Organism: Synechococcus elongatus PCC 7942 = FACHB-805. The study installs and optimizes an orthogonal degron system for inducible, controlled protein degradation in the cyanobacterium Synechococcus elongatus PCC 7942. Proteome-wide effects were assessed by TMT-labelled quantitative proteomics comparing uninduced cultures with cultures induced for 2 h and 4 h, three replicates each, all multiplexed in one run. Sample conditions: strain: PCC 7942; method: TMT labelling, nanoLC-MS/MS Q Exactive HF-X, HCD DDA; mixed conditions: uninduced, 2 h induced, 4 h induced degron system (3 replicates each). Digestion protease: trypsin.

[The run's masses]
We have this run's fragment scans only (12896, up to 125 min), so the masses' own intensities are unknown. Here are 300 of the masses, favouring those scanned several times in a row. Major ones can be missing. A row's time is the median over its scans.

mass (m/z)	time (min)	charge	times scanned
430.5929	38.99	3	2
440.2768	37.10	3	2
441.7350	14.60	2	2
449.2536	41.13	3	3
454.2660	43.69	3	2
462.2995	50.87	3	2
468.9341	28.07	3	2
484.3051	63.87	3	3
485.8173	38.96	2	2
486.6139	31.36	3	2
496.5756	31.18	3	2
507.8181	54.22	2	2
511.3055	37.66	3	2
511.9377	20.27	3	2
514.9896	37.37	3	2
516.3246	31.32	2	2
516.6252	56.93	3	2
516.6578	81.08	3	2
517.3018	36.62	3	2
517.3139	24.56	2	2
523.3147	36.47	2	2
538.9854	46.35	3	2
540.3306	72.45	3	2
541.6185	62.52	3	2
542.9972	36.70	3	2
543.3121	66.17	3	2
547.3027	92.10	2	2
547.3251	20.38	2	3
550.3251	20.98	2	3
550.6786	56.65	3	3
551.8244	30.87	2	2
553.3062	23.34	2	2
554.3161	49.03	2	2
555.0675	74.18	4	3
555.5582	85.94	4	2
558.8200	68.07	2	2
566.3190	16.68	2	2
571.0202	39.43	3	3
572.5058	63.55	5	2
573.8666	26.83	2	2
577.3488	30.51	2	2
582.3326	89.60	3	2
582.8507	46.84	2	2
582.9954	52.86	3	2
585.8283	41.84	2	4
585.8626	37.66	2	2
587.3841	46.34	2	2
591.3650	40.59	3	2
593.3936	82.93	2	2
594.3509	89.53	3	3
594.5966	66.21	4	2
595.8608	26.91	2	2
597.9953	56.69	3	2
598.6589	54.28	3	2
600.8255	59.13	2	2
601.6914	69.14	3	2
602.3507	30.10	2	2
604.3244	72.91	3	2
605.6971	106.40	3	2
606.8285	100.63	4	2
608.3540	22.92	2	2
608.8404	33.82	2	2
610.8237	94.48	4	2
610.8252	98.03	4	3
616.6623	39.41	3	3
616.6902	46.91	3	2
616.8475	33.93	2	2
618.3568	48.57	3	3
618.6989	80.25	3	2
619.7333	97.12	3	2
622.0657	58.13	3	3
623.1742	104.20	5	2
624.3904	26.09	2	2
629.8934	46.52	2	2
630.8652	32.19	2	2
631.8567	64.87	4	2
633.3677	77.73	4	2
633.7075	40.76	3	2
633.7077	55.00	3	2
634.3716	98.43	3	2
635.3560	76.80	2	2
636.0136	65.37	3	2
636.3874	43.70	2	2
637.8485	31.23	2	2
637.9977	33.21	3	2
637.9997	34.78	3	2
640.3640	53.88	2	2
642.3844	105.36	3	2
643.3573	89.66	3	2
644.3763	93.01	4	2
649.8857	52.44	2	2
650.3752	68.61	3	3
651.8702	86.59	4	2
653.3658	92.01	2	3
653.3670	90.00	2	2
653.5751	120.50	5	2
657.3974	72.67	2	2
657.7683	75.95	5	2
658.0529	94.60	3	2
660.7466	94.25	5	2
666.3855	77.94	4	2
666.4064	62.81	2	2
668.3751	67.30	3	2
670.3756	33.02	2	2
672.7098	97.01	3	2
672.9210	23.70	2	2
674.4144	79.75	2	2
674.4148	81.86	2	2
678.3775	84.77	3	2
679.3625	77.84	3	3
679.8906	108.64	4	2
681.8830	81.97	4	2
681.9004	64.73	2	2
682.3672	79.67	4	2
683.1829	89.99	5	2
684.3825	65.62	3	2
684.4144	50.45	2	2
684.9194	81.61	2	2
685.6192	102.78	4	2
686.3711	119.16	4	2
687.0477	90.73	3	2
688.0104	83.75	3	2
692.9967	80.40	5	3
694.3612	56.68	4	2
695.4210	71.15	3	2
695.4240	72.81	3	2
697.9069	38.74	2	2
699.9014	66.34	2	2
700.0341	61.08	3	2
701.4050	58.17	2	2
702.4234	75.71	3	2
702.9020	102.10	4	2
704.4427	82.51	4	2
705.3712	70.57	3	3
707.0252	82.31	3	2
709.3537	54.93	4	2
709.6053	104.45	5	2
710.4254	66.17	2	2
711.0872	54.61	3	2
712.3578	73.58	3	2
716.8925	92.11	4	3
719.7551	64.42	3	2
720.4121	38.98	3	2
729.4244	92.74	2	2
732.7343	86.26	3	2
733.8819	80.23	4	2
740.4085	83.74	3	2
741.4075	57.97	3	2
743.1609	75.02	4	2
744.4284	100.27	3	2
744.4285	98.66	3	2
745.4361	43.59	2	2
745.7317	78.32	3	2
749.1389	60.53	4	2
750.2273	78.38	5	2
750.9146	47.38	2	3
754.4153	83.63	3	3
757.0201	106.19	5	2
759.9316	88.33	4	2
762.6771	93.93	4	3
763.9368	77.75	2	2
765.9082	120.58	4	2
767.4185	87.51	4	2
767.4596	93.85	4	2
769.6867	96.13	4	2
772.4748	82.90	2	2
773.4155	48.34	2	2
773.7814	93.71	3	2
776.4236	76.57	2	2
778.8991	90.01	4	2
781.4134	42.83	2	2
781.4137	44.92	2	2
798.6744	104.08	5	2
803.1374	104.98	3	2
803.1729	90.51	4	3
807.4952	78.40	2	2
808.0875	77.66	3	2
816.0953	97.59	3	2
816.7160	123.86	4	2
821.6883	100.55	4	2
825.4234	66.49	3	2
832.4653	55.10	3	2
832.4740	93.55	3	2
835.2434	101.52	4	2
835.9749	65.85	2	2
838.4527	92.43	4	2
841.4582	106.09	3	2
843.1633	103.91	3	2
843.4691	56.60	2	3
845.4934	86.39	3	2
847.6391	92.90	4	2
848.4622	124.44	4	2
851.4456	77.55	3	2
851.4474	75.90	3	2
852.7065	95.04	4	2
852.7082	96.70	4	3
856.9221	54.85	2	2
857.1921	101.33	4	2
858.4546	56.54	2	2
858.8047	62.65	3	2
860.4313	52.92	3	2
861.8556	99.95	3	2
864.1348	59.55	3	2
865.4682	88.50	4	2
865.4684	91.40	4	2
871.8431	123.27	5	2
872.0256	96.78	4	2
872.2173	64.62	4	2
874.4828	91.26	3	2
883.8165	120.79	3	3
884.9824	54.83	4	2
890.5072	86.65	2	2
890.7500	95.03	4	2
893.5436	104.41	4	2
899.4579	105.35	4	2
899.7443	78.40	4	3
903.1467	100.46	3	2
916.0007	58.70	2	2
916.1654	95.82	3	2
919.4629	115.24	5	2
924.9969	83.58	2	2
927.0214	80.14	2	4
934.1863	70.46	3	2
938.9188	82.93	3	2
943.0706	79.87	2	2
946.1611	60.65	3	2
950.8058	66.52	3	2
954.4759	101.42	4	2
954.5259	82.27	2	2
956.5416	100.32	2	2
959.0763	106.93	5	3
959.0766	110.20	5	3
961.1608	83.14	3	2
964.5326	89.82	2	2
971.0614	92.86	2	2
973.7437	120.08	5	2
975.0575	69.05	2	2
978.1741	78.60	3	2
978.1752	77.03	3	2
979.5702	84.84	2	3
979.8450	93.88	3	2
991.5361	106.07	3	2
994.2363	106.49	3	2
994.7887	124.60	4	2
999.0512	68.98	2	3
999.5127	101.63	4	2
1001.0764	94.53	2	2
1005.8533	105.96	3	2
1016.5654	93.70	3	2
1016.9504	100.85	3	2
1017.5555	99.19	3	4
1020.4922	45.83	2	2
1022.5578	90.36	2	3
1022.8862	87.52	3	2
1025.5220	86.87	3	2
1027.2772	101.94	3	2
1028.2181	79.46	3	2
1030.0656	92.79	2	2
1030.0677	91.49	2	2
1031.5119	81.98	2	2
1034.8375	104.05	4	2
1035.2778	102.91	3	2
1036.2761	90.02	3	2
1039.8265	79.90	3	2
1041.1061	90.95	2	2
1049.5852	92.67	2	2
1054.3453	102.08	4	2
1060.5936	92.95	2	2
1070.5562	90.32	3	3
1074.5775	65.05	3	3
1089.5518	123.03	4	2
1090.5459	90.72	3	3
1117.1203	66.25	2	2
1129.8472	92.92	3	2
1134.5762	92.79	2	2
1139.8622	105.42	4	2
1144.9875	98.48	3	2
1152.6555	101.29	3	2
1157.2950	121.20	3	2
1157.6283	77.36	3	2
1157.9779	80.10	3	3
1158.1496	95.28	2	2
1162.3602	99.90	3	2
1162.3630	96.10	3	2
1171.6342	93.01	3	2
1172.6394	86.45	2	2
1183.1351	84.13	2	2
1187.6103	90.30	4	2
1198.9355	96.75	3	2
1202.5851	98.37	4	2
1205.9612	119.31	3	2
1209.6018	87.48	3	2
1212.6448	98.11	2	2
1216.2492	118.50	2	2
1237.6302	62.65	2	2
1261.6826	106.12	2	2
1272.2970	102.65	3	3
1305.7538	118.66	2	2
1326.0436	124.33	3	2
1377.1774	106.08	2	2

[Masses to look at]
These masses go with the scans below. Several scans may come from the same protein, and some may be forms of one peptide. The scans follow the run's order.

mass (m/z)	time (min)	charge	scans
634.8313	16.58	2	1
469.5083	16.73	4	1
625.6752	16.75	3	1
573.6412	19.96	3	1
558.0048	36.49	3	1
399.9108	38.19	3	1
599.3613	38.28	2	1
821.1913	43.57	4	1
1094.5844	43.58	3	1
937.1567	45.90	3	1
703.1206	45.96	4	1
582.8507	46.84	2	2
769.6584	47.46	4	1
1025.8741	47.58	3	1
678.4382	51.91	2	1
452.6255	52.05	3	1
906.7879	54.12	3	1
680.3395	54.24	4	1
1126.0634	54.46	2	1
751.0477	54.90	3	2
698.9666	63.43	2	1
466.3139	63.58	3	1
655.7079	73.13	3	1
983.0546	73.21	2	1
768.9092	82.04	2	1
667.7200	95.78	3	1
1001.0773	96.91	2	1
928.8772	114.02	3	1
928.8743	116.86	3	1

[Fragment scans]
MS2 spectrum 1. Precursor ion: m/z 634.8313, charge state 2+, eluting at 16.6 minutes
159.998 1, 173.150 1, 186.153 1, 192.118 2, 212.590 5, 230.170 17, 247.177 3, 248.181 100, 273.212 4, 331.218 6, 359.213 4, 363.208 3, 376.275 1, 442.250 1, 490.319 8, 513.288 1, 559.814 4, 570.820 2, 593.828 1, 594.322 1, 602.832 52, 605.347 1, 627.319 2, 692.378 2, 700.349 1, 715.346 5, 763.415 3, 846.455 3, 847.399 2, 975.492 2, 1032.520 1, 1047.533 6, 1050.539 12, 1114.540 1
Call: (tmt)-EM(ox)ASDNK(tmt), probability 90%
Interpreted peaks: 376.275: y1 +K(tmt); 490.319: y2 +N; 605.347: y3 +D; 692.378: y4 +S; 763.415: y5 +A; 359.213: b1 +(tmt)-E; 846.455: y6-CH4SO; 442.250: b2-CH4SO; 513.288: b3-CH4SO; 715.346: b5-CH4SO; 331.218: a1; 602.832: p-CH4SO++; 230.170: whole tag

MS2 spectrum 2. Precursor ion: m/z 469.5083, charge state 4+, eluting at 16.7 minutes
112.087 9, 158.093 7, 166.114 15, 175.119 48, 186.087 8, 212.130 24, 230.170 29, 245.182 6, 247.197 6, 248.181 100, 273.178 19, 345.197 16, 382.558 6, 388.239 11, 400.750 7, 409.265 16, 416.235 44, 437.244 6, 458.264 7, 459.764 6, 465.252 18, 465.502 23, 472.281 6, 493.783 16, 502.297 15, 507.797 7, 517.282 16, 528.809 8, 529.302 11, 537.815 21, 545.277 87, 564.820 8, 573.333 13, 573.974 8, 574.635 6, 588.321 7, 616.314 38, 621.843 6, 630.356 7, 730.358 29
Call: (tmt)-DAEANAAADK(tmt)ERR, probability 99%
Interpreted peaks: 175.119: y1 +R; 166.114: y2++ +R; 409.265: y4++ +K(tmt)E; 273.178: y4+++; 502.297: y6++ +AD; 537.815: y7++ +A; 573.333: y8++ +A; 382.558: y8+++; 630.356: y9++ +N; 345.197: b1 +(tmt)-D; 416.235: b2 +A; 545.277: b3 +E; 616.314: b4 +A; 730.358: b5 +N; 158.093: y1-NH3; 400.750: y4-NH3++; 458.264: y5-NH3++; 493.783: y6-NH3++; 528.809: y7-H2O++; 529.302: y7-NH3++; 564.820: y8-NH3++; 621.843: y9-NH3++; 388.239: a2; 517.282: a3; 588.321: a4; 465.252: p-NH3++++; 186.087: AN internal; 112.087: immonium R-NH3; 230.170: whole tag; 465.502: p-NH3++++ isotope

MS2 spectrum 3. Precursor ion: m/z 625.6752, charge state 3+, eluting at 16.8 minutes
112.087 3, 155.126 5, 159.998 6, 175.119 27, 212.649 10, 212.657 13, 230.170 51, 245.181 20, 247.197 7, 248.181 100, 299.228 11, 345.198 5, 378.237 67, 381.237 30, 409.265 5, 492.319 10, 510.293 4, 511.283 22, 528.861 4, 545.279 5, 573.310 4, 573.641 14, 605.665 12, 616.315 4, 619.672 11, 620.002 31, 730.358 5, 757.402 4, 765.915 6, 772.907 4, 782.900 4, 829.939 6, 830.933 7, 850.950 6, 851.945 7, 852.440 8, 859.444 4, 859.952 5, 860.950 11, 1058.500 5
Same neutral mass as scan 2, in a different charge state and at about the same time. Recurring here: scan 2's b1, b3, b4, b5, y1 and y4++.
Call: (tmt)-DAEANAAADK(tmt)ERR, probability 99%
Interpreted peaks: 175.119: y1 +R; 409.265: y4++ +K(tmt)ER; 765.915: y12++; 345.198: b1 +(tmt)-D; 545.279: b3 +AE; 616.315: b4 +A; 730.358: b5 +N; 1058.500: b9; 772.907: b11++ +K(tmt)E; 850.950: b12++ +R; 757.402: y12-NH3++; 619.672: p-H2O+++; 620.002: p-NH3+++; 112.087: immonium R-NH3; 230.170: whole tag

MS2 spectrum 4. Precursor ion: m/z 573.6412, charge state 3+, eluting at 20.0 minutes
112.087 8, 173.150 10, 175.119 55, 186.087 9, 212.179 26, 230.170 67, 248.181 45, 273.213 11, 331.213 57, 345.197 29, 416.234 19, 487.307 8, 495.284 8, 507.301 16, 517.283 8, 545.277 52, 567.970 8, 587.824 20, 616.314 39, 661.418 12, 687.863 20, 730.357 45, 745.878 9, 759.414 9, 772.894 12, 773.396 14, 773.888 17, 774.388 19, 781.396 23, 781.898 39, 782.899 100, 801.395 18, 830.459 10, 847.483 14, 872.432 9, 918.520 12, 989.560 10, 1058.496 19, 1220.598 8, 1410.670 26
Against scan 3, the neutral mass is about 156.10 Da lighter. Recurring here: that scan's b1, b3, b4, b5, b9 and y1. Moved by the same mass, divided by the ion's charge: that scan's y4++ to 331.213 (y3++ here), y12++ to 687.863 (y11++ here).
Call: (tmt)-DAEANAAADK(tmt)ER, probability 99%
Interpreted peaks: 175.119: y1 +R; 661.418: y3 +K(tmt)E; 331.213: y3++; 847.483: y5 +AD; 918.520: y6 +A; 989.560: y7 +A; 495.284: y7++; 587.824: y9++ +AN; 687.863: y11++ +AE; 345.197: b1 +(tmt)-D; 416.234: b2 +A; 545.277: b3 +E; 616.314: b4 +A; 730.357: b5 +N; 801.395: b6 +A; 872.432: b7 +A; 1058.496: b9 +AD; 759.414: y4-NH3; 830.459: y5-NH3; 517.283: a3; 773.396: a6; 567.970: p-NH3+++; 186.087: AN internal; 487.307: K(tmt)E internal; 112.087: immonium R-NH3; 230.170: whole tag

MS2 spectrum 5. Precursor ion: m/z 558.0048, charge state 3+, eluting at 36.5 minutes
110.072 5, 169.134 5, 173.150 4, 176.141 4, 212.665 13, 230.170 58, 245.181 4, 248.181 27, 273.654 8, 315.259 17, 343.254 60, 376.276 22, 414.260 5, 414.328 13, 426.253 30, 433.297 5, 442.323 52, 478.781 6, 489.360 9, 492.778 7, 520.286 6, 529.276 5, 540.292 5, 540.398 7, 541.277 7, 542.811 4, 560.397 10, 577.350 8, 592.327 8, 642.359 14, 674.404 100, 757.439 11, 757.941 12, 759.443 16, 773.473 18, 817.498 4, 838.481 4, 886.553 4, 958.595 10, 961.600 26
Call: (tmt)-C(cam)RIPVEQAIK(tmt), probability 90%
Interpreted peaks: 376.276: y1 +K(tmt); 489.360: y2 +I; 245.181: y2++; 560.397: y3 +A; 817.498: y5 +EQ; 273.654: b2++ +(tmt)-C(cam)R; 492.778: b6++; 592.327: b8++ +QA; 529.276: b2-NH3; 642.359: b3-NH3; 838.481: b5-NH3; 230.170: whole tag

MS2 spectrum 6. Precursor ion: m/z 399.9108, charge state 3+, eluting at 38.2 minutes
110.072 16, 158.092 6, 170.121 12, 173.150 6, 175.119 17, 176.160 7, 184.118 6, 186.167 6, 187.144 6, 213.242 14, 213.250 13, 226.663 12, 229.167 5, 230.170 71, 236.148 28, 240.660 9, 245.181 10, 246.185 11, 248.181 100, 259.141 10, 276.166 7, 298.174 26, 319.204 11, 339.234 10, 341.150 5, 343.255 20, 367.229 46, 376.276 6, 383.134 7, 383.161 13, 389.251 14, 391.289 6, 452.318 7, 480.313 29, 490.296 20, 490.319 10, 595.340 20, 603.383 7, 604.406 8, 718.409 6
Call: (tmt)-HLDLTLTR, probability 99%
Interpreted peaks: 175.119: y1 +R; 276.166: y2 +T; 389.251: y3 +L; 490.296: y4 +T; 603.383: y5 +L; 718.409: y6 +D; 367.229: b1 +(tmt)-H; 184.118: b1++; 480.313: b2 +L; 240.660: b2++; 595.340: b3 +D; 298.174: b3++; 158.092: y1-NH3; 259.141: y2-NH3; 339.234: a1; 452.318: a2; 110.072: immonium H; 230.170: whole tag

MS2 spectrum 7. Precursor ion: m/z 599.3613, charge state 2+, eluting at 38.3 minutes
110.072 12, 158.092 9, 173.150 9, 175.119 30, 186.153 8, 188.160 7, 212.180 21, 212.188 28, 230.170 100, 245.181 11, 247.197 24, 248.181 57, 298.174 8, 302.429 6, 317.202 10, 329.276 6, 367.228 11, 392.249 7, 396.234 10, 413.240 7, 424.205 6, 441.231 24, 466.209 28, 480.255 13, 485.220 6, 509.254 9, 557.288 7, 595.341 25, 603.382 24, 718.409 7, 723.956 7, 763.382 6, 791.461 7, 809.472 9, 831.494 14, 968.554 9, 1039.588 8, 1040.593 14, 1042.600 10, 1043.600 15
Same neutral mass as scan 6, at another charge and at about the same time. The peaks in common include scan 6's b1, b3, y1, y5 and y6.
Call: (tmt)-HLDLTLTR, probability 99%
Interpreted peaks: 175.119: y1 +R; 603.382: y5; 718.409: y6 +D; 831.494: y7 +L; 367.228: b1 +(tmt)-H; 595.341: b3 +LD; 809.472: b5 +LT; 158.092: y1-NH3; 791.461: b5-H2O; 396.234: b5-H2O++; 110.072: immonium H; 230.170: whole tag

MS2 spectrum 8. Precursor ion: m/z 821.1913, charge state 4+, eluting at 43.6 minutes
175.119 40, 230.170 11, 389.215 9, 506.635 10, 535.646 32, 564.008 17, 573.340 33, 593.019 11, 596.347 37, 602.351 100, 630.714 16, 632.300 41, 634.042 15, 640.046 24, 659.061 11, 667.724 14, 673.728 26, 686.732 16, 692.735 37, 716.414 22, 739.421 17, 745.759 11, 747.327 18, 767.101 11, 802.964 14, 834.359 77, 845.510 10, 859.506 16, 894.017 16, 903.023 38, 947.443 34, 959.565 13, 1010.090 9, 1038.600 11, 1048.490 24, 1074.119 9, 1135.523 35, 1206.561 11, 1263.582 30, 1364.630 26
Call: (tmt)-DK(tmt)GSGK(tmt)EQSISITGASTLSDNEVDR, probability 99%
Interpreted peaks: 175.119: y1 +R; 389.215: y3 +VD; 632.300: y5 +NE; 747.327: y6 +D; 834.359: y7 +S; 947.443: y8 +L; 1048.490: y9 +T; 1135.523: y10 +S; 1206.561: y11 +A; 1263.582: y12 +G; 1364.630: y13 +T; 506.635: b8+++; 802.964: b9++ +S; 535.646: b9+++; 859.506: b10++ +I; 573.340: b10+++; 903.023: b11++ +S; 602.351: b11+++; 959.565: b12++ +I; 640.046: b12+++; 1010.090: b13++ +T; 673.728: b13+++; 1038.600: b14++ +G; 692.735: b14+++; 1074.119: b15++ +A; 716.414: b15+++; 894.017: b11-H2O++; 230.170: whole tag

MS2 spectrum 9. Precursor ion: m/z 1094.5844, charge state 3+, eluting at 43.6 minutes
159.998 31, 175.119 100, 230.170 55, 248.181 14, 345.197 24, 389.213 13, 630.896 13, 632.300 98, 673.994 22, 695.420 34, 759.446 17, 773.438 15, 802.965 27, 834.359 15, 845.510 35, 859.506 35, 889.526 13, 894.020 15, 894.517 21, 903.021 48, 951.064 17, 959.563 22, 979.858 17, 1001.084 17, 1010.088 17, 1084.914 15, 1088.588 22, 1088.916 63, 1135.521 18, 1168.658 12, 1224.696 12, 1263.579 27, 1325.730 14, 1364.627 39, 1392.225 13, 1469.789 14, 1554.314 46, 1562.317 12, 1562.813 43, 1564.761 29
The same neutral mass as scan 8, in a different charge state and at about the same time. Shared peaks include scan 8's b13++, y1, y3, y5, y7, y10, y12 and y13.
Call: (tmt)-DK(tmt)GSGK(tmt)EQSISITGASTLSDNEVDR, probability 99%
Interpreted peaks: 175.119: y1 +R; 389.213: y3 +VD; 632.300: y5 +NE; 834.359: y7 +SD; 1135.521: y10 +STL; 1263.579: y12 +GA; 1364.627: y13 +T; 979.858: y24+++; 345.197: b1 +(tmt)-D; 630.896: b6++; 695.420: b7++ +E; 759.446: b8++ +Q; 802.965: b9++ +S; 859.506: b10++ +I; 903.021: b11++ +S; 959.563: b12++ +I; 1010.088: b13++ +T; 1224.696: b18++; 1325.730: b20++ +SD; 1554.314: b24++; 894.020: b11-H2O++; 1001.084: b13-H2O++; 1088.588: p-H2O+++; 1088.916: p-NH3+++; 230.170: whole tag; 894.517: b11-H2O++ isotope

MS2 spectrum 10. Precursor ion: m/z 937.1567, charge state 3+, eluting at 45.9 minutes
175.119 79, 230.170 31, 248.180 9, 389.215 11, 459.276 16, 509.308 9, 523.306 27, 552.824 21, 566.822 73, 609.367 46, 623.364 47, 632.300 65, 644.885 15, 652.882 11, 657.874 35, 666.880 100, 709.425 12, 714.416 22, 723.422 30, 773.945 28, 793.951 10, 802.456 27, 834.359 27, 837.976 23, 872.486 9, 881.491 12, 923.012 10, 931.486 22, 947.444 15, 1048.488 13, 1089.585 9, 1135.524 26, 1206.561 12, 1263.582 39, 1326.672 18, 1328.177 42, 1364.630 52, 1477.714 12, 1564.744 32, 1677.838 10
Compared with scan 9, this peptide measures about 472.28 Da lighter. Recurring here: scan 9's y1, y3, y5, y7, y10, y12 and y13. Shifted by that mass, divided by the ion's charge: scan 9's b7++ to 459.276 (b5++ here), b8++ to 523.306 (b6++ here), b9++ to 566.822 (b7++ here), b10++ to 623.364 (b8++ here), b11++ to 666.880 (b9++ here).
Call: (tmt)-GSGK(tmt)EQSISITGASTLSDNEVDR, probability 99%
Interpreted peaks: 175.119: y1 +R; 389.215: y3 +VD; 632.300: y5 +NE; 834.359: y7 +SD; 947.444: y8 +L; 1048.488: y9 +T; 1135.524: y10 +S; 1206.561: y11 +A; 1263.582: y12 +G; 1364.630: y13 +T; 1477.714: y14 +I; 1564.744: y15 +S; 1677.838: y16 +I; 459.276: b5++; 523.306: b6++ +Q; 566.822: b7++ +S; 623.364: b8++ +I; 666.880: b9++ +S; 723.422: b10++ +I; 773.945: b11++ +T; 802.456: b12++ +G; 837.976: b13++ +A; 881.491: b14++ +S; 1089.585: b18++; 657.874: b9-H2O++; 714.416: b10-H2O++; 793.951: b12-NH3++; 872.486: b14-H2O++; 923.012: b15-H2O++; 931.486: p-NH3+++; 230.170: whole tag

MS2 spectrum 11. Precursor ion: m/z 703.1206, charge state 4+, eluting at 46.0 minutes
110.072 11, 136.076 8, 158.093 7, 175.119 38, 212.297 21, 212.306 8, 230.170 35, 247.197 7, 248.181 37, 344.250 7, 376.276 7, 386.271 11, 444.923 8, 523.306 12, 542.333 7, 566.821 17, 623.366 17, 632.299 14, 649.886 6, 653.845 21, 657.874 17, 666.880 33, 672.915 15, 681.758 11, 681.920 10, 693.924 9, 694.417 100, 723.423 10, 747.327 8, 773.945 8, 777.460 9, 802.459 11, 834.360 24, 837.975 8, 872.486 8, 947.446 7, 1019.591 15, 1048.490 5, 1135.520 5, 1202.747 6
Same neutral mass as scan 10, in a different charge state and at about the same time. Shared peaks include that scan's b12++, b13++, y1, y5, y7, y8, y9 and y10.
Call: (tmt)-GSGK(tmt)EQSISITGASTLSDNEVDR, probability 99%
Interpreted peaks: 175.119: y1 +R; 632.299: y5; 747.327: y6 +D; 834.360: y7 +S; 947.446: y8 +L; 1048.490: y9 +T; 1135.520: y10 +S; 523.306: b6++; 566.821: b7++ +S; 623.366: b8++ +I; 666.880: b9++ +S; 723.423: b10++ +I; 773.945: b11++ +T; 802.459: b12++ +G; 837.975: b13++ +A; 158.093: y1-NH3; 657.874: b9-H2O++; 872.486: b14-H2O++; 230.170: whole tag

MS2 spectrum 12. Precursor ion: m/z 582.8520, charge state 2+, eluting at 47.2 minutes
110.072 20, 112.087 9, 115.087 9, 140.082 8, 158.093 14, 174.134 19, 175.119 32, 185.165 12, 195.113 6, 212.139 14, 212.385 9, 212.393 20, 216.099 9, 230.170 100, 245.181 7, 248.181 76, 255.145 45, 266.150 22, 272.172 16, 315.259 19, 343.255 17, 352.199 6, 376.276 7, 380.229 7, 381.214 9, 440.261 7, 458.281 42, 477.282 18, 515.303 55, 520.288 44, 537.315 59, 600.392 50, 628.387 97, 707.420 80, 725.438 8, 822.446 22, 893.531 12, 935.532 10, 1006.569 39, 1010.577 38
Call: (tmt)-LDGIPPAPR, probability 99%
Interpreted peaks: 175.119: y1 +R; 272.172: y2 +P; 440.261: y4 +PA; 537.315: y5 +P; 707.420: y7 +GI; 822.446: y8 +D; 343.255: b1 +(tmt)-L; 458.281: b2 +D; 515.303: b3 +G; 628.387: b4 +I; 725.438: b5 +P; 893.531: b7 +PA; 158.093: y1-NH3; 255.145: y2-NH3; 520.288: y5-NH3; 315.259: a1; 600.392: a4; 195.113: PP internal; 266.150: PPA internal; 112.087: immonium R-NH3; 230.170: whole tag

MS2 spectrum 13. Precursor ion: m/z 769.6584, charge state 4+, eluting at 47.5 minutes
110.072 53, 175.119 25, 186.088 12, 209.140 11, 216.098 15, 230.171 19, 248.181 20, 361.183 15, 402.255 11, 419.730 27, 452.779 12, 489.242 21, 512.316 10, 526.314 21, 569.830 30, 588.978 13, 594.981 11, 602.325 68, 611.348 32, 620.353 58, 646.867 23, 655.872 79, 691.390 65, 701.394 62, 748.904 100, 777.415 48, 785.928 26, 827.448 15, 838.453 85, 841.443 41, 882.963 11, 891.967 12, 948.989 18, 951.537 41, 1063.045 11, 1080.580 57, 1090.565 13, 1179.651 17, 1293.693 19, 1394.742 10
Call: (tmt)-K(tmt)SETFSTAADGQTNVEIHVLQGER, probability 99%
Interpreted peaks: 175.119: y1 +R; 361.183: y3 +GE; 489.242: y4 +Q; 602.325: y5 +L; 701.394: y6 +V; 838.453: y7 +H; 419.730: y7++; 951.537: y8 +I; 1080.580: y9 +E; 1179.651: y10 +V; 1293.693: y11 +N; 1394.742: y12 +T; 402.255: b3++ +(tmt)-K(tmt)SE; 452.779: b4++ +T; 526.314: b5++ +F; 569.830: b6++ +S; 620.353: b7++ +T; 655.872: b8++ +A; 691.390: b9++ +A; 748.904: b10++ +D; 777.415: b11++ +G; 841.443: b12++ +Q; 891.967: b13++ +T; 948.989: b14++ +N; 1063.045: b16++ +VE; 611.348: b7-H2O++; 646.867: b8-H2O++; 882.963: b13-H2O++; 186.088: GQ internal; 216.098: TN internal; 110.072: immonium H; 230.171: whole tag

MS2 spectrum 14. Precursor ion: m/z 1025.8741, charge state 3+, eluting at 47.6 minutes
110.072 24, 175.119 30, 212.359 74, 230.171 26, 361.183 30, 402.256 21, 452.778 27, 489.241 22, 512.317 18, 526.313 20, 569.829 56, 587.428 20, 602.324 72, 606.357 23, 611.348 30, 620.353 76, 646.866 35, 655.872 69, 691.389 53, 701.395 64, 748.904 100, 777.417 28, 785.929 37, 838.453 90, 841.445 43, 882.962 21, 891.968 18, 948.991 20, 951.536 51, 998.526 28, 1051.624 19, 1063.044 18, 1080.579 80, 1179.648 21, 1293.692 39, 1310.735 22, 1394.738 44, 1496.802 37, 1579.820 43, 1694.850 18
Same neutral mass as scan 13, in a different charge state and at about the same time. Shared peaks include that scan's y5, y6, y7, y8, y9, y10, y11 and y12.
Call: (tmt)-K(tmt)SETFSTAADGQTNVEIHVLQGER, probability 99%
Interpreted peaks: 175.119: y1 +R; 361.183: y3 +GE; 489.241: y4 +Q; 602.324: y5 +L; 701.395: y6 +V; 838.453: y7 +H; 951.536: y8 +I; 1080.579: y9 +E; 1179.648: y10 +V; 1293.692: y11 +N; 1394.738: y12 +T; 1579.820: y14 +GQ; 1694.850: y15 +D; 587.428: b1 +(tmt)-K(tmt); 402.256: b3++ +SE; 452.778: b4++ +T; 1051.624: b5 +F; 526.313: b5++; 569.829: b6++ +S; 620.353: b7++ +T; 1310.735: b8 +A; 655.872: b8++; 691.389: b9++ +A; 1496.802: b10 +D; 748.904: b10++; 777.417: b11++ +G; 841.445: b12++ +Q; 891.968: b13++ +T; 948.991: b14++ +N; 998.526: b15++ +V; 1063.044: b16++ +E; 611.348: b7-H2O++; 646.866: b8-H2O++; 882.962: b13-H2O++; 110.072: immonium H; 230.171: whole tag

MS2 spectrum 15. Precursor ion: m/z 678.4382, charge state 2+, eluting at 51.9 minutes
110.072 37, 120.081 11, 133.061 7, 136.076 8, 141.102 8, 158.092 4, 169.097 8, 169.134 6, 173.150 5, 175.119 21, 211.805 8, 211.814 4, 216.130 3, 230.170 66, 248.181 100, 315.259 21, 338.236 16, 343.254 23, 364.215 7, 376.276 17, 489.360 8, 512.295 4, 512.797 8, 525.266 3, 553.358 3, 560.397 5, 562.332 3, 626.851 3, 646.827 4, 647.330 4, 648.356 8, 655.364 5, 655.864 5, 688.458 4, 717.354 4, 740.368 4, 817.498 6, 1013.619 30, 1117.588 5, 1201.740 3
Relative to scan 5, the neutral mass is about 316.13 Da lighter. The peaks in common include scan 5's y1, y2, y3 and y5.
Call: (tmt)-IPVEQAIK(tmt), probability 99%
Interpreted peaks: 376.276: y1 +K(tmt); 489.360: y2 +I; 560.397: y3 +A; 688.458: y4 +Q; 817.498: y5 +E; 1013.619: y7 +PV; 343.254: b1 +(tmt)-I; 315.259: a1; 525.266: PVEQA internal; 230.170: whole tag

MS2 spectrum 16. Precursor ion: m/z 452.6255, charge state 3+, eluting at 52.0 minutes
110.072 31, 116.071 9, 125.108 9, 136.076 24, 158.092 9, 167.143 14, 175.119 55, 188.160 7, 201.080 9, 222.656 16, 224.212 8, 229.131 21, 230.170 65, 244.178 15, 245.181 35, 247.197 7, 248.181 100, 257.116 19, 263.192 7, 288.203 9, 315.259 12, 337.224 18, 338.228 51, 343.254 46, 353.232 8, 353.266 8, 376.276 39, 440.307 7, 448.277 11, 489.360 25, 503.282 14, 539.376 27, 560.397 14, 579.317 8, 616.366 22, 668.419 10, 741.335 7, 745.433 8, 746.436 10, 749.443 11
The same neutral mass as scan 15, at another charge and at about the same time. The peaks in common include scan 15's b1, y1, y2 and y3.
Call: (tmt)-IPVEQAIK(tmt), probability 99%
Interpreted peaks: 376.276: y1 +K(tmt); 489.360: y2 +I; 245.181: y2++; 560.397: y3 +A; 343.254: b1 +(tmt)-I; 440.307: b2 +P; 539.376: b3 +V; 668.419: b4 +E; 315.259: a1; 230.170: whole tag

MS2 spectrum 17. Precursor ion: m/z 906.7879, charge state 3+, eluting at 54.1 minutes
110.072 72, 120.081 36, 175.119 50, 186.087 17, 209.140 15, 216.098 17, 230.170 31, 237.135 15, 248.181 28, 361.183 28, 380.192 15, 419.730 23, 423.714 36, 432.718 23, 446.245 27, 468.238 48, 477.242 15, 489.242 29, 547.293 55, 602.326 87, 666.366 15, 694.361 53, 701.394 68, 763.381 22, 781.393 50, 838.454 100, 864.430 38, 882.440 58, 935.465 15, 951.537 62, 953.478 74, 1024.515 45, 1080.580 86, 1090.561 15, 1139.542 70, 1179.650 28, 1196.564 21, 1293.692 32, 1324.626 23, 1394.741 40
Against scan 14, the neutral mass is about 357.26 Da lighter. Shared peaks include scan 14's y5, y6, y7, y8, y9, y10, y11 and y12. Moved by the same mass: scan 14's b5 to 694.361 (b4 here), b8 to 953.478 (b7 here), b10 to 1139.542 (b9 here).
Call: (tmt)-SETFSTAADGQTNVEIHVLQGER, probability 99%
Interpreted peaks: 175.119: y1 +R; 361.183: y3 +GE; 489.242: y4 +Q; 602.326: y5 +L; 701.394: y6 +V; 838.454: y7 +H; 419.730: y7++; 951.537: y8 +I; 1080.580: y9 +E; 1179.650: y10 +V; 1293.692: y11 +N; 1394.741: y12 +T; 446.245: b2 +(tmt)-SE; 547.293: b3 +T; 694.361: b4 +F; 781.393: b5 +S; 882.440: b6 +T; 953.478: b7 +A; 1024.515: b8 +A; 1139.542: b9 +D; 1196.564: b10 +G; 1324.626: b11 +Q; 763.381: b5-H2O; 864.430: b6-H2O; 935.465: b7-H2O; 666.366: a4; 186.087: GQ internal; 209.140: HV-CO internal; 216.098: TN internal; 237.135: HV internal; 380.192: EIH internal; 110.072: immonium H; 120.081: immonium F; 230.170: whole tag

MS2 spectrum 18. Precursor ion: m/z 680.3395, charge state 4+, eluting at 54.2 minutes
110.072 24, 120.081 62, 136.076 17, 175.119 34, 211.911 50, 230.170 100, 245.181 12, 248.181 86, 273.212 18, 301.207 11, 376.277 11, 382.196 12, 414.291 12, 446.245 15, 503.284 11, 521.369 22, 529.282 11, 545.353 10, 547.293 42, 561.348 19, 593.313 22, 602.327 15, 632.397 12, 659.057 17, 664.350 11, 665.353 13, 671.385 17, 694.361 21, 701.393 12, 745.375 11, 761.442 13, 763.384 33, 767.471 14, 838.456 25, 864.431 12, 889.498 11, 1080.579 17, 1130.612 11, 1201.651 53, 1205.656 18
Same neutral mass as scan 17, in a different charge state and at about the same time. The peaks in common include scan 17's b2, b3, b4, y1, y5, y6, y7 and y9.
Call: (tmt)-SETFSTAADGQTNVEIHVLQGER, probability 90%
Interpreted peaks: 175.119: y1 +R; 602.327: y5; 701.393: y6 +V; 838.456: y7 +H; 1080.579: y9 +EI; 446.245: b2 +(tmt)-SE; 547.293: b3 +T; 694.361: b4 +F; 529.282: b3-H2O; 763.384: b5-H2O; 864.431: b6-H2O; 110.072: immonium H; 120.081: immonium F; 230.170: whole tag

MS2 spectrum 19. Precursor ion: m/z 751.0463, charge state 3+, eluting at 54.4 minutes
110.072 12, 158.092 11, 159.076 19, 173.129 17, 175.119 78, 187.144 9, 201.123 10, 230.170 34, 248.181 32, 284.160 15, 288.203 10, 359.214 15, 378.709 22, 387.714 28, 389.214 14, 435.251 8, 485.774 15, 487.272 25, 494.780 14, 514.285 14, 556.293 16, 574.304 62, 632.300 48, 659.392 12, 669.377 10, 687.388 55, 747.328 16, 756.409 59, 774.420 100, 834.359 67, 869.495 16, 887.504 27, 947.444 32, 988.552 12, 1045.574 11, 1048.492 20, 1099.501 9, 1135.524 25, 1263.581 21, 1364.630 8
Compared with scan 10, the neutral mass is about 558.33 Da lighter. The peaks in common include that scan's y3, y5, y7, y8, y9, y10, y12 and y13.
Call: (tmt)-EQSISITGASTLSDNEVDR, probability 99%
Interpreted peaks: 175.119: y1 +R; 389.214: y3 +VD; 632.300: y5 +NE; 747.328: y6 +D; 834.359: y7 +S; 947.444: y8 +L; 1048.492: y9 +T; 1135.524: y10 +S; 1263.581: y12 +GA; 1364.630: y13 +T; 359.214: b1 +(tmt)-E; 487.272: b2 +Q; 574.304: b3 +S; 687.388: b4 +I; 774.420: b5 +S; 887.504: b6 +I; 988.552: b7 +T; 1045.574: b8 +G; 158.092: y1-NH3; 556.293: b3-H2O; 669.377: b4-H2O; 756.409: b5-H2O; 869.495: b6-H2O; 659.392: a4; 159.076: TG internal; 173.129: SI-CO internal; 201.123: SI internal; 230.170: whole tag

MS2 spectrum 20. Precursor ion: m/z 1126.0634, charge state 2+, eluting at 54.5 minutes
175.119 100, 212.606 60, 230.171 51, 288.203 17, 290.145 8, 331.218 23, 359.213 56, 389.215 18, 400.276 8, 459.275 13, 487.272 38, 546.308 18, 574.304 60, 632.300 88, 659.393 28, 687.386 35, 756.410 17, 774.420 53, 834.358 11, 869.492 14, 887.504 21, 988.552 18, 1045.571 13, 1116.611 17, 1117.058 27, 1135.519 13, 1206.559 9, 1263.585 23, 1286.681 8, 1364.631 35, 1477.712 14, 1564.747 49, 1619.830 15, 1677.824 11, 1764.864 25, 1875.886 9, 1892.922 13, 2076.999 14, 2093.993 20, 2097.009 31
The same neutral mass as scan 19, at another charge and at about the same time. The peaks in common include scan 19's b8, y1, y3, y5, y7, y10, y12 and y13.
Call: (tmt)-EQSISITGASTLSDNEVDR, probability 99%
Interpreted peaks: 175.119: y1 +R; 290.145: y2 +D; 389.215: y3 +V; 632.300: y5 +NE; 834.358: y7 +SD; 1135.519: y10 +STL; 1206.559: y11 +A; 1263.585: y12 +G; 1364.631: y13 +T; 1477.712: y14 +I; 1564.747: y15 +S; 1677.824: y16 +I; 1764.864: y17 +S; 1892.922: y18 +Q; 359.213: b1 +(tmt)-E; 487.272: b2 +Q; 574.304: b3 +S; 687.386: b4 +I; 774.420: b5 +S; 887.504: b6 +I; 988.552: b7 +T; 1045.571: b8 +G; 1116.611: b9 +A; 1619.830: b14; 2076.999: b18; 1875.886: y18-NH3; 756.410: b5-H2O; 869.492: b6-H2O; 1286.681: b11-H2O; 331.218: a1; 459.275: a2; 546.308: a3; 659.393: a4; 1117.058: p-H2O++; 230.171: whole tag

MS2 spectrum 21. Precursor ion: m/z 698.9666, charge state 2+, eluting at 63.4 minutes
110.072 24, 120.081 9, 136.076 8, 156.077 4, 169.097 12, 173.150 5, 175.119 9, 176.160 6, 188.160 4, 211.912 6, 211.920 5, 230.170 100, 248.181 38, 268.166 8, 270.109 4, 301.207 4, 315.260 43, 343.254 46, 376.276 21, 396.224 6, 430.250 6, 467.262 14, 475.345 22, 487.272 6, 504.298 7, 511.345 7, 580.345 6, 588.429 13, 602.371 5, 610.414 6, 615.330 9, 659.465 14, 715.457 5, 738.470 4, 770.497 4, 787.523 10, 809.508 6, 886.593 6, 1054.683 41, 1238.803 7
Call: (tmt)-IPAVQAIVK(tmt), probability 99%
Interpreted peaks: 376.276: y1 +K(tmt); 475.345: y2 +V; 588.429: y3 +I; 659.465: y4 +A; 787.523: y5 +Q; 886.593: y6 +V; 1054.683: y8 +PA; 343.254: b1 +(tmt)-I; 511.345: b3 +PA; 610.414: b4 +V; 738.470: b5 +Q; 809.508: b6 +A; 770.497: y5-NH3; 315.260: a1; 169.097: PA internal; 268.166: PAV internal; 396.224: PAVQ internal; 467.262: PAVQA internal; 580.345: PAVQAI internal; 230.170: whole tag

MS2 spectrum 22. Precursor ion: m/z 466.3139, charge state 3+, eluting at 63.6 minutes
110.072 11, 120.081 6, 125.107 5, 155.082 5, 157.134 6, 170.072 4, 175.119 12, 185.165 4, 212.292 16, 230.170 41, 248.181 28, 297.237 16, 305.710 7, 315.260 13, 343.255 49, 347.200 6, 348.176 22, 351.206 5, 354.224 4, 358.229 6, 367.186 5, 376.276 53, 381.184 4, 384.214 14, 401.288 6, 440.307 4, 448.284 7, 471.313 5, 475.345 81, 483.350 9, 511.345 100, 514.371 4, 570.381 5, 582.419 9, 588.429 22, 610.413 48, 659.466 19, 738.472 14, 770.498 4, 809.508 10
The same neutral mass as scan 21, at another charge and at about the same time. The peaks in common include that scan's b3, b4, b5, b6, y1, y2, y3 and y4.
Call: (tmt)-IPAVQAIVK(tmt), probability 99%
Interpreted peaks: 376.276: y1 +K(tmt); 475.345: y2 +V; 588.429: y3 +I; 659.466: y4 +A; 343.255: b1 +(tmt)-I; 440.307: b2 +P; 511.345: b3 +A; 610.413: b4 +V; 738.472: b5 +Q; 809.508: b6 +A; 770.498: y5-NH3; 315.260: a1; 483.350: a3; 582.419: a4; 230.170: whole tag

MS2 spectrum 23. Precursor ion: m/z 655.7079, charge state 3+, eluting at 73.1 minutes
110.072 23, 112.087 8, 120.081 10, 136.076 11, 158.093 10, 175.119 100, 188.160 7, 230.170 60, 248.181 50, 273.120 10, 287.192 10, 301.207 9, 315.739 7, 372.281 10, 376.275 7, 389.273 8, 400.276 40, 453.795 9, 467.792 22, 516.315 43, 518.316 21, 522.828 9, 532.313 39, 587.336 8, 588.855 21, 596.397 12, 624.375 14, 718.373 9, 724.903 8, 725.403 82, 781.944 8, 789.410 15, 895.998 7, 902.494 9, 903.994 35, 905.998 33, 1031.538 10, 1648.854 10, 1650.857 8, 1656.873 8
Call: (tmt)-AK(tmt)FEELASDLIDR, probability 99%
Interpreted peaks: 175.119: y1 +R; 516.315: y4 +LID; 718.373: y6 +SD; 789.410: y7 +A; 902.494: y8 +L; 1031.538: y9 +E; 301.207: b1 +(tmt)-A; 467.792: b4++ +K(tmt)FE; 532.313: b5++ +E; 588.855: b6++ +L; 624.375: b7++ +A; 725.403: b9++ +SD; 781.944: b10++ +L; 895.998: b12++ +ID; 158.093: y1-NH3; 273.120: y2-NH3; 112.087: immonium R-NH3; 120.081: immonium F; 230.170: whole tag

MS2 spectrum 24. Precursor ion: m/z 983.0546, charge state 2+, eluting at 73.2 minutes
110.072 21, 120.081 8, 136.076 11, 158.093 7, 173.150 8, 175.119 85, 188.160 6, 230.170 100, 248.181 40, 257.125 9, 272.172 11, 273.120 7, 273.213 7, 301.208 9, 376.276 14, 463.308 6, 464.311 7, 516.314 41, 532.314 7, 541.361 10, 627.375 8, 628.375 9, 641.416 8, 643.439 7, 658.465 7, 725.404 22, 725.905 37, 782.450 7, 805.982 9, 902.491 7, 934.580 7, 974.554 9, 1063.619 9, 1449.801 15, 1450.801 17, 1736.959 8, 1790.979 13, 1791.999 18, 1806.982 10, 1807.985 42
Same neutral mass as scan 23, in a different charge state and at about the same time. Recurring here: that scan's b1, b9++, y1, y4 and y8.
Call: (tmt)-AK(tmt)FEELASDLIDR, probability 99%
Interpreted peaks: 175.119: y1 +R; 516.314: y4 +LID; 902.491: y8; 301.208: b1 +(tmt)-A; 658.465: b2 +K(tmt); 934.580: b4 +FE; 1063.619: b5 +E; 1449.801: b9; 725.404: b9++; 158.093: y1-NH3; 273.120: y2-NH3; 273.213: a1; 120.081: immonium F; 230.170: whole tag; 725.905: b9++ isotope; 1450.801: b9 isotope

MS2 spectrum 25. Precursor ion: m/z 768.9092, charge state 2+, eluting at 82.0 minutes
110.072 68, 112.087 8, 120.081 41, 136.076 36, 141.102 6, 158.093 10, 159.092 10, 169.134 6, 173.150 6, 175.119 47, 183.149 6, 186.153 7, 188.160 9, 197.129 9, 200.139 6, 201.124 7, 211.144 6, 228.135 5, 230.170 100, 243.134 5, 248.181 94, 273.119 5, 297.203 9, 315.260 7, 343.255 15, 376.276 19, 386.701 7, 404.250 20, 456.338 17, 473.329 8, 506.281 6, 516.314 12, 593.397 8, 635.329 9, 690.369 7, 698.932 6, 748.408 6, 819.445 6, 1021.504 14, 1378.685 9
Relative to scan 24, the neutral mass is about 428.29 Da lighter. Shared peaks include that scan's y1 and y4. Shifted by that mass: scan 24's b4 to 506.281 (b2 here), b5 to 635.329 (b3 here), b9 to 1021.504 (b7 here).
Call: (tmt)-FEELASDLIDR, probability 99%
Interpreted peaks: 175.119: y1 +R; 516.314: y4 +LID; 506.281: b2 +(tmt)-FE; 635.329: b3 +E; 748.408: b4 +L; 819.445: b5 +A; 1021.504: b7 +SD; 158.093: y1-NH3; 273.119: y2-NH3; 112.087: immonium R-NH3; 120.081: immonium F; 230.170: whole tag

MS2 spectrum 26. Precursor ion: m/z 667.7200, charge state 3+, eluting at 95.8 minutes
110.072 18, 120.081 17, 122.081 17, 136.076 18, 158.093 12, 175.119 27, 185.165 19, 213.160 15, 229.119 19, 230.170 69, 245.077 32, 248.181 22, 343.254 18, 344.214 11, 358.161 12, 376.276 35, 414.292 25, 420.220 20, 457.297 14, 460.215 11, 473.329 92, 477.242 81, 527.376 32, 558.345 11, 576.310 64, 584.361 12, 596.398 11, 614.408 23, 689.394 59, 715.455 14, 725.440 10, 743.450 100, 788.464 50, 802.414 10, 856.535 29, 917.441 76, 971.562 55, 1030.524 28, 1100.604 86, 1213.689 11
Call: (tmt)-LALSEIDEIVLVGGSTR, probability 99%
Interpreted peaks: 175.119: y1 +R; 420.220: y4 +GST; 477.242: y5 +G; 576.310: y6 +V; 689.394: y7 +L; 788.464: y8 +V; 343.254: b1 +(tmt)-L; 414.292: b2 +A; 527.376: b3 +L; 614.408: b4 +S; 743.450: b5 +E; 856.535: b6 +I; 971.562: b7 +D; 1100.604: b8 +E; 1213.689: b9 +I; 158.093: y1-NH3; 460.215: y5-NH3; 596.398: b4-H2O; 725.440: b5-H2O; 715.455: a5; 185.165: IV-CO internal; 213.160: IV internal; 229.119: ID internal; 245.077: DE internal; 358.161: EID internal; 230.170: whole tag

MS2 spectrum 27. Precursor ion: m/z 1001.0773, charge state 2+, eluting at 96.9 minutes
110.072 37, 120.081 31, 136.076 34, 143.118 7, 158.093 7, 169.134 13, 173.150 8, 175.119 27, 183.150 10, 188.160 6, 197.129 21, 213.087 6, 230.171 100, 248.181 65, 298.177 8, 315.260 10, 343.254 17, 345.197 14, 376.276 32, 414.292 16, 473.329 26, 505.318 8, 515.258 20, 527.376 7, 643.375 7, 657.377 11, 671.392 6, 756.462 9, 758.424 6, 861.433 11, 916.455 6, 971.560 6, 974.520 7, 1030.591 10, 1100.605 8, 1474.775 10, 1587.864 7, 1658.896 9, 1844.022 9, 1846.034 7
Same neutral mass as scan 26, at another charge. Shared peaks include scan 26's b1, b2, b3, b7, b8 and y1.
Call: (tmt)-LALSEIDEIVLVGGSTR, probability 90%
Interpreted peaks: 175.119: y1 +R; 1030.591: y10; 1474.775: y14; 1587.864: y15 +L; 1658.896: y16 +A; 343.254: b1 +(tmt)-L; 414.292: b2 +A; 527.376: b3 +L; 971.560: b7; 1100.605: b8 +E; 158.093: y1-NH3; 315.260: a1; 230.171: whole tag

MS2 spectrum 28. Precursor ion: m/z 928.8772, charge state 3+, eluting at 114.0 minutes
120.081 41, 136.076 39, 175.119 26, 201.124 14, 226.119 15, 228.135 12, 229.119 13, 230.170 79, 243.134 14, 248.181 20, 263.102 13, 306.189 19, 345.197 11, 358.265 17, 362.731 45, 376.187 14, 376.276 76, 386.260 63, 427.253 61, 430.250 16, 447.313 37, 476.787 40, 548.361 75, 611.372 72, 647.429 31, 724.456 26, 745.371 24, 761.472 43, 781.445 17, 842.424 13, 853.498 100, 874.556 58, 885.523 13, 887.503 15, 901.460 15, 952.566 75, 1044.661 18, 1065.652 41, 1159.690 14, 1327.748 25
Call: (tmt)-GVPQIEVIFDIDANGILNVTAK(tmt), probability 90%
Interpreted peaks: 376.276: y1 +K(tmt); 447.313: y2 +A; 548.361: y3 +T; 647.429: y4 +V; 761.472: y5 +N; 874.556: y6 +L; 1044.661: y8 +GI; 386.260: b2 +(tmt)-GV; 611.372: b4 +PQ; 724.456: b5 +I; 853.498: b6 +E; 952.566: b7 +V; 1065.652: b8 +I; 1327.748: b10 +FD; 358.265: a2; 201.124: VT internal; 226.119: PQ internal; 228.135: LN internal; 229.119: EV internal; 243.134: IE internal; 263.102: FD internal; 376.187: IFD internal; 120.081: immonium F; 230.170: whole tag

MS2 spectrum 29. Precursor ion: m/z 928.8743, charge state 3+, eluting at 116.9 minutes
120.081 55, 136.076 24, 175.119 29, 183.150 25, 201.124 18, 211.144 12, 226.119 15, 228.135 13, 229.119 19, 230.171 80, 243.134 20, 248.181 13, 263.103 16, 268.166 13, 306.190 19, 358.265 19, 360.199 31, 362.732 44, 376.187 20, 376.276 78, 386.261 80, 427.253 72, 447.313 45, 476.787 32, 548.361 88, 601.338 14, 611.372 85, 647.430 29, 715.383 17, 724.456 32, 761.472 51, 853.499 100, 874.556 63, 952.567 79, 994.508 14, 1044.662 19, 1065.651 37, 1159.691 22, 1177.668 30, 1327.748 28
Same precursor as scan 28, but 3 min later. Recurring here: scan 28's b10, y1, y2, y3, y4, y5, y6 and y8.
Call: (tmt)-GVPQIEVIFDIDANGILNVTAK(tmt), probability 99%
Interpreted peaks: 376.276: y1 +K(tmt); 447.313: y2 +A; 548.361: y3 +T; 647.430: y4 +V; 761.472: y5 +N; 874.556: y6 +L; 1044.662: y8 +GI; 386.261: b2 +(tmt)-GV; 611.372: b4 +PQ; 724.456: b5 +I; 853.499: b6 +E; 952.567: b7 +V; 1065.651: b8 +I; 1327.748: b10 +FD; 358.265: a2; 201.124: VT internal; 226.119: PQ internal; 228.135: LN internal; 229.119: EV internal; 243.134: IE internal; 263.103: FD internal; 376.187: IFD internal; 120.081: immonium F; 230.171: whole tag

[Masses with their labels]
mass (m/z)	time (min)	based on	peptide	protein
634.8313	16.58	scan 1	(tmt)-EM(ox)ASDNK(tmt)	dnaK2
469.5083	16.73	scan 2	(tmt)-DAEANAAADK(tmt)ERR	dnaK2
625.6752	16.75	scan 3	(tmt)-DAEANAAADK(tmt)ERR	dnaK2
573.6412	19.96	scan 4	(tmt)-DAEANAAADK(tmt)ER	dnaK2
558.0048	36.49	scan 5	(tmt)-C(cam)RIPVEQAIK(tmt)	dnaK2
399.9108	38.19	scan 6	(tmt)-HLDLTLTR	dnaK2
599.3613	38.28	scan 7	(tmt)-HLDLTLTR	dnaK2
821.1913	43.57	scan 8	(tmt)-DK(tmt)GSGK(tmt)EQSISITGASTLSDNEVDR	dnaK2
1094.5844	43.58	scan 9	(tmt)-DK(tmt)GSGK(tmt)EQSISITGASTLSDNEVDR	dnaK2
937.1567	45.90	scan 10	(tmt)-GSGK(tmt)EQSISITGASTLSDNEVDR	dnaK2
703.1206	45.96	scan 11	(tmt)-GSGK(tmt)EQSISITGASTLSDNEVDR	dnaK2
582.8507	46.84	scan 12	(tmt)-LDGIPPAPR	dnaK2
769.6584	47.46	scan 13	(tmt)-K(tmt)SETFSTAADGQTNVEIHVLQGER	dnaK2
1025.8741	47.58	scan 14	(tmt)-K(tmt)SETFSTAADGQTNVEIHVLQGER	dnaK2
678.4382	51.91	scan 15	(tmt)-IPVEQAIK(tmt)	dnaK2
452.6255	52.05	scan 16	(tmt)-IPVEQAIK(tmt)	dnaK2
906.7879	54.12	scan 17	(tmt)-SETFSTAADGQTNVEIHVLQGER	dnaK2
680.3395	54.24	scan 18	(tmt)-SETFSTAADGQTNVEIHVLQGER	dnaK2
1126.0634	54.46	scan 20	(tmt)-EQSISITGASTLSDNEVDR	dnaK2
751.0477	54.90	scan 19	(tmt)-EQSISITGASTLSDNEVDR	dnaK2
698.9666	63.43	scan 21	(tmt)-IPAVQAIVK(tmt)	dnaK2
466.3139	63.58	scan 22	(tmt)-IPAVQAIVK(tmt)	dnaK2
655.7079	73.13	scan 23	(tmt)-AK(tmt)FEELASDLIDR	dnaK2
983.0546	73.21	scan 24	(tmt)-AK(tmt)FEELASDLIDR	dnaK2
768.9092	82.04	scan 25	(tmt)-FEELASDLIDR	dnaK2
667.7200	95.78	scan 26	(tmt)-LALSEIDEIVLVGGSTR	dnaK2
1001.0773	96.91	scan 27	(tmt)-LALSEIDEIVLVGGSTR	dnaK2
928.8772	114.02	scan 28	(tmt)-GVPQIEVIFDIDANGILNVTAK(tmt)	dnaK2
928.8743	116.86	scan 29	(tmt)-GVPQIEVIFDIDANGILNVTAK(tmt)	dnaK2

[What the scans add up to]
- Scans 1, 2, 3, 4, 5, 6, 7, 8, 9, 10, 11, 12, 13, 14, 15, 16, 17, 18, 19, 20, 21, 22, 23, 24, 25, 26, 27, 28 and 29: 17 peptides of Chaperone protein dnaK2 (dnaK2, P50021). These scans cover residues 289-319, 323-348, 416-446, 453-508 and 512-524 of its 634 residues.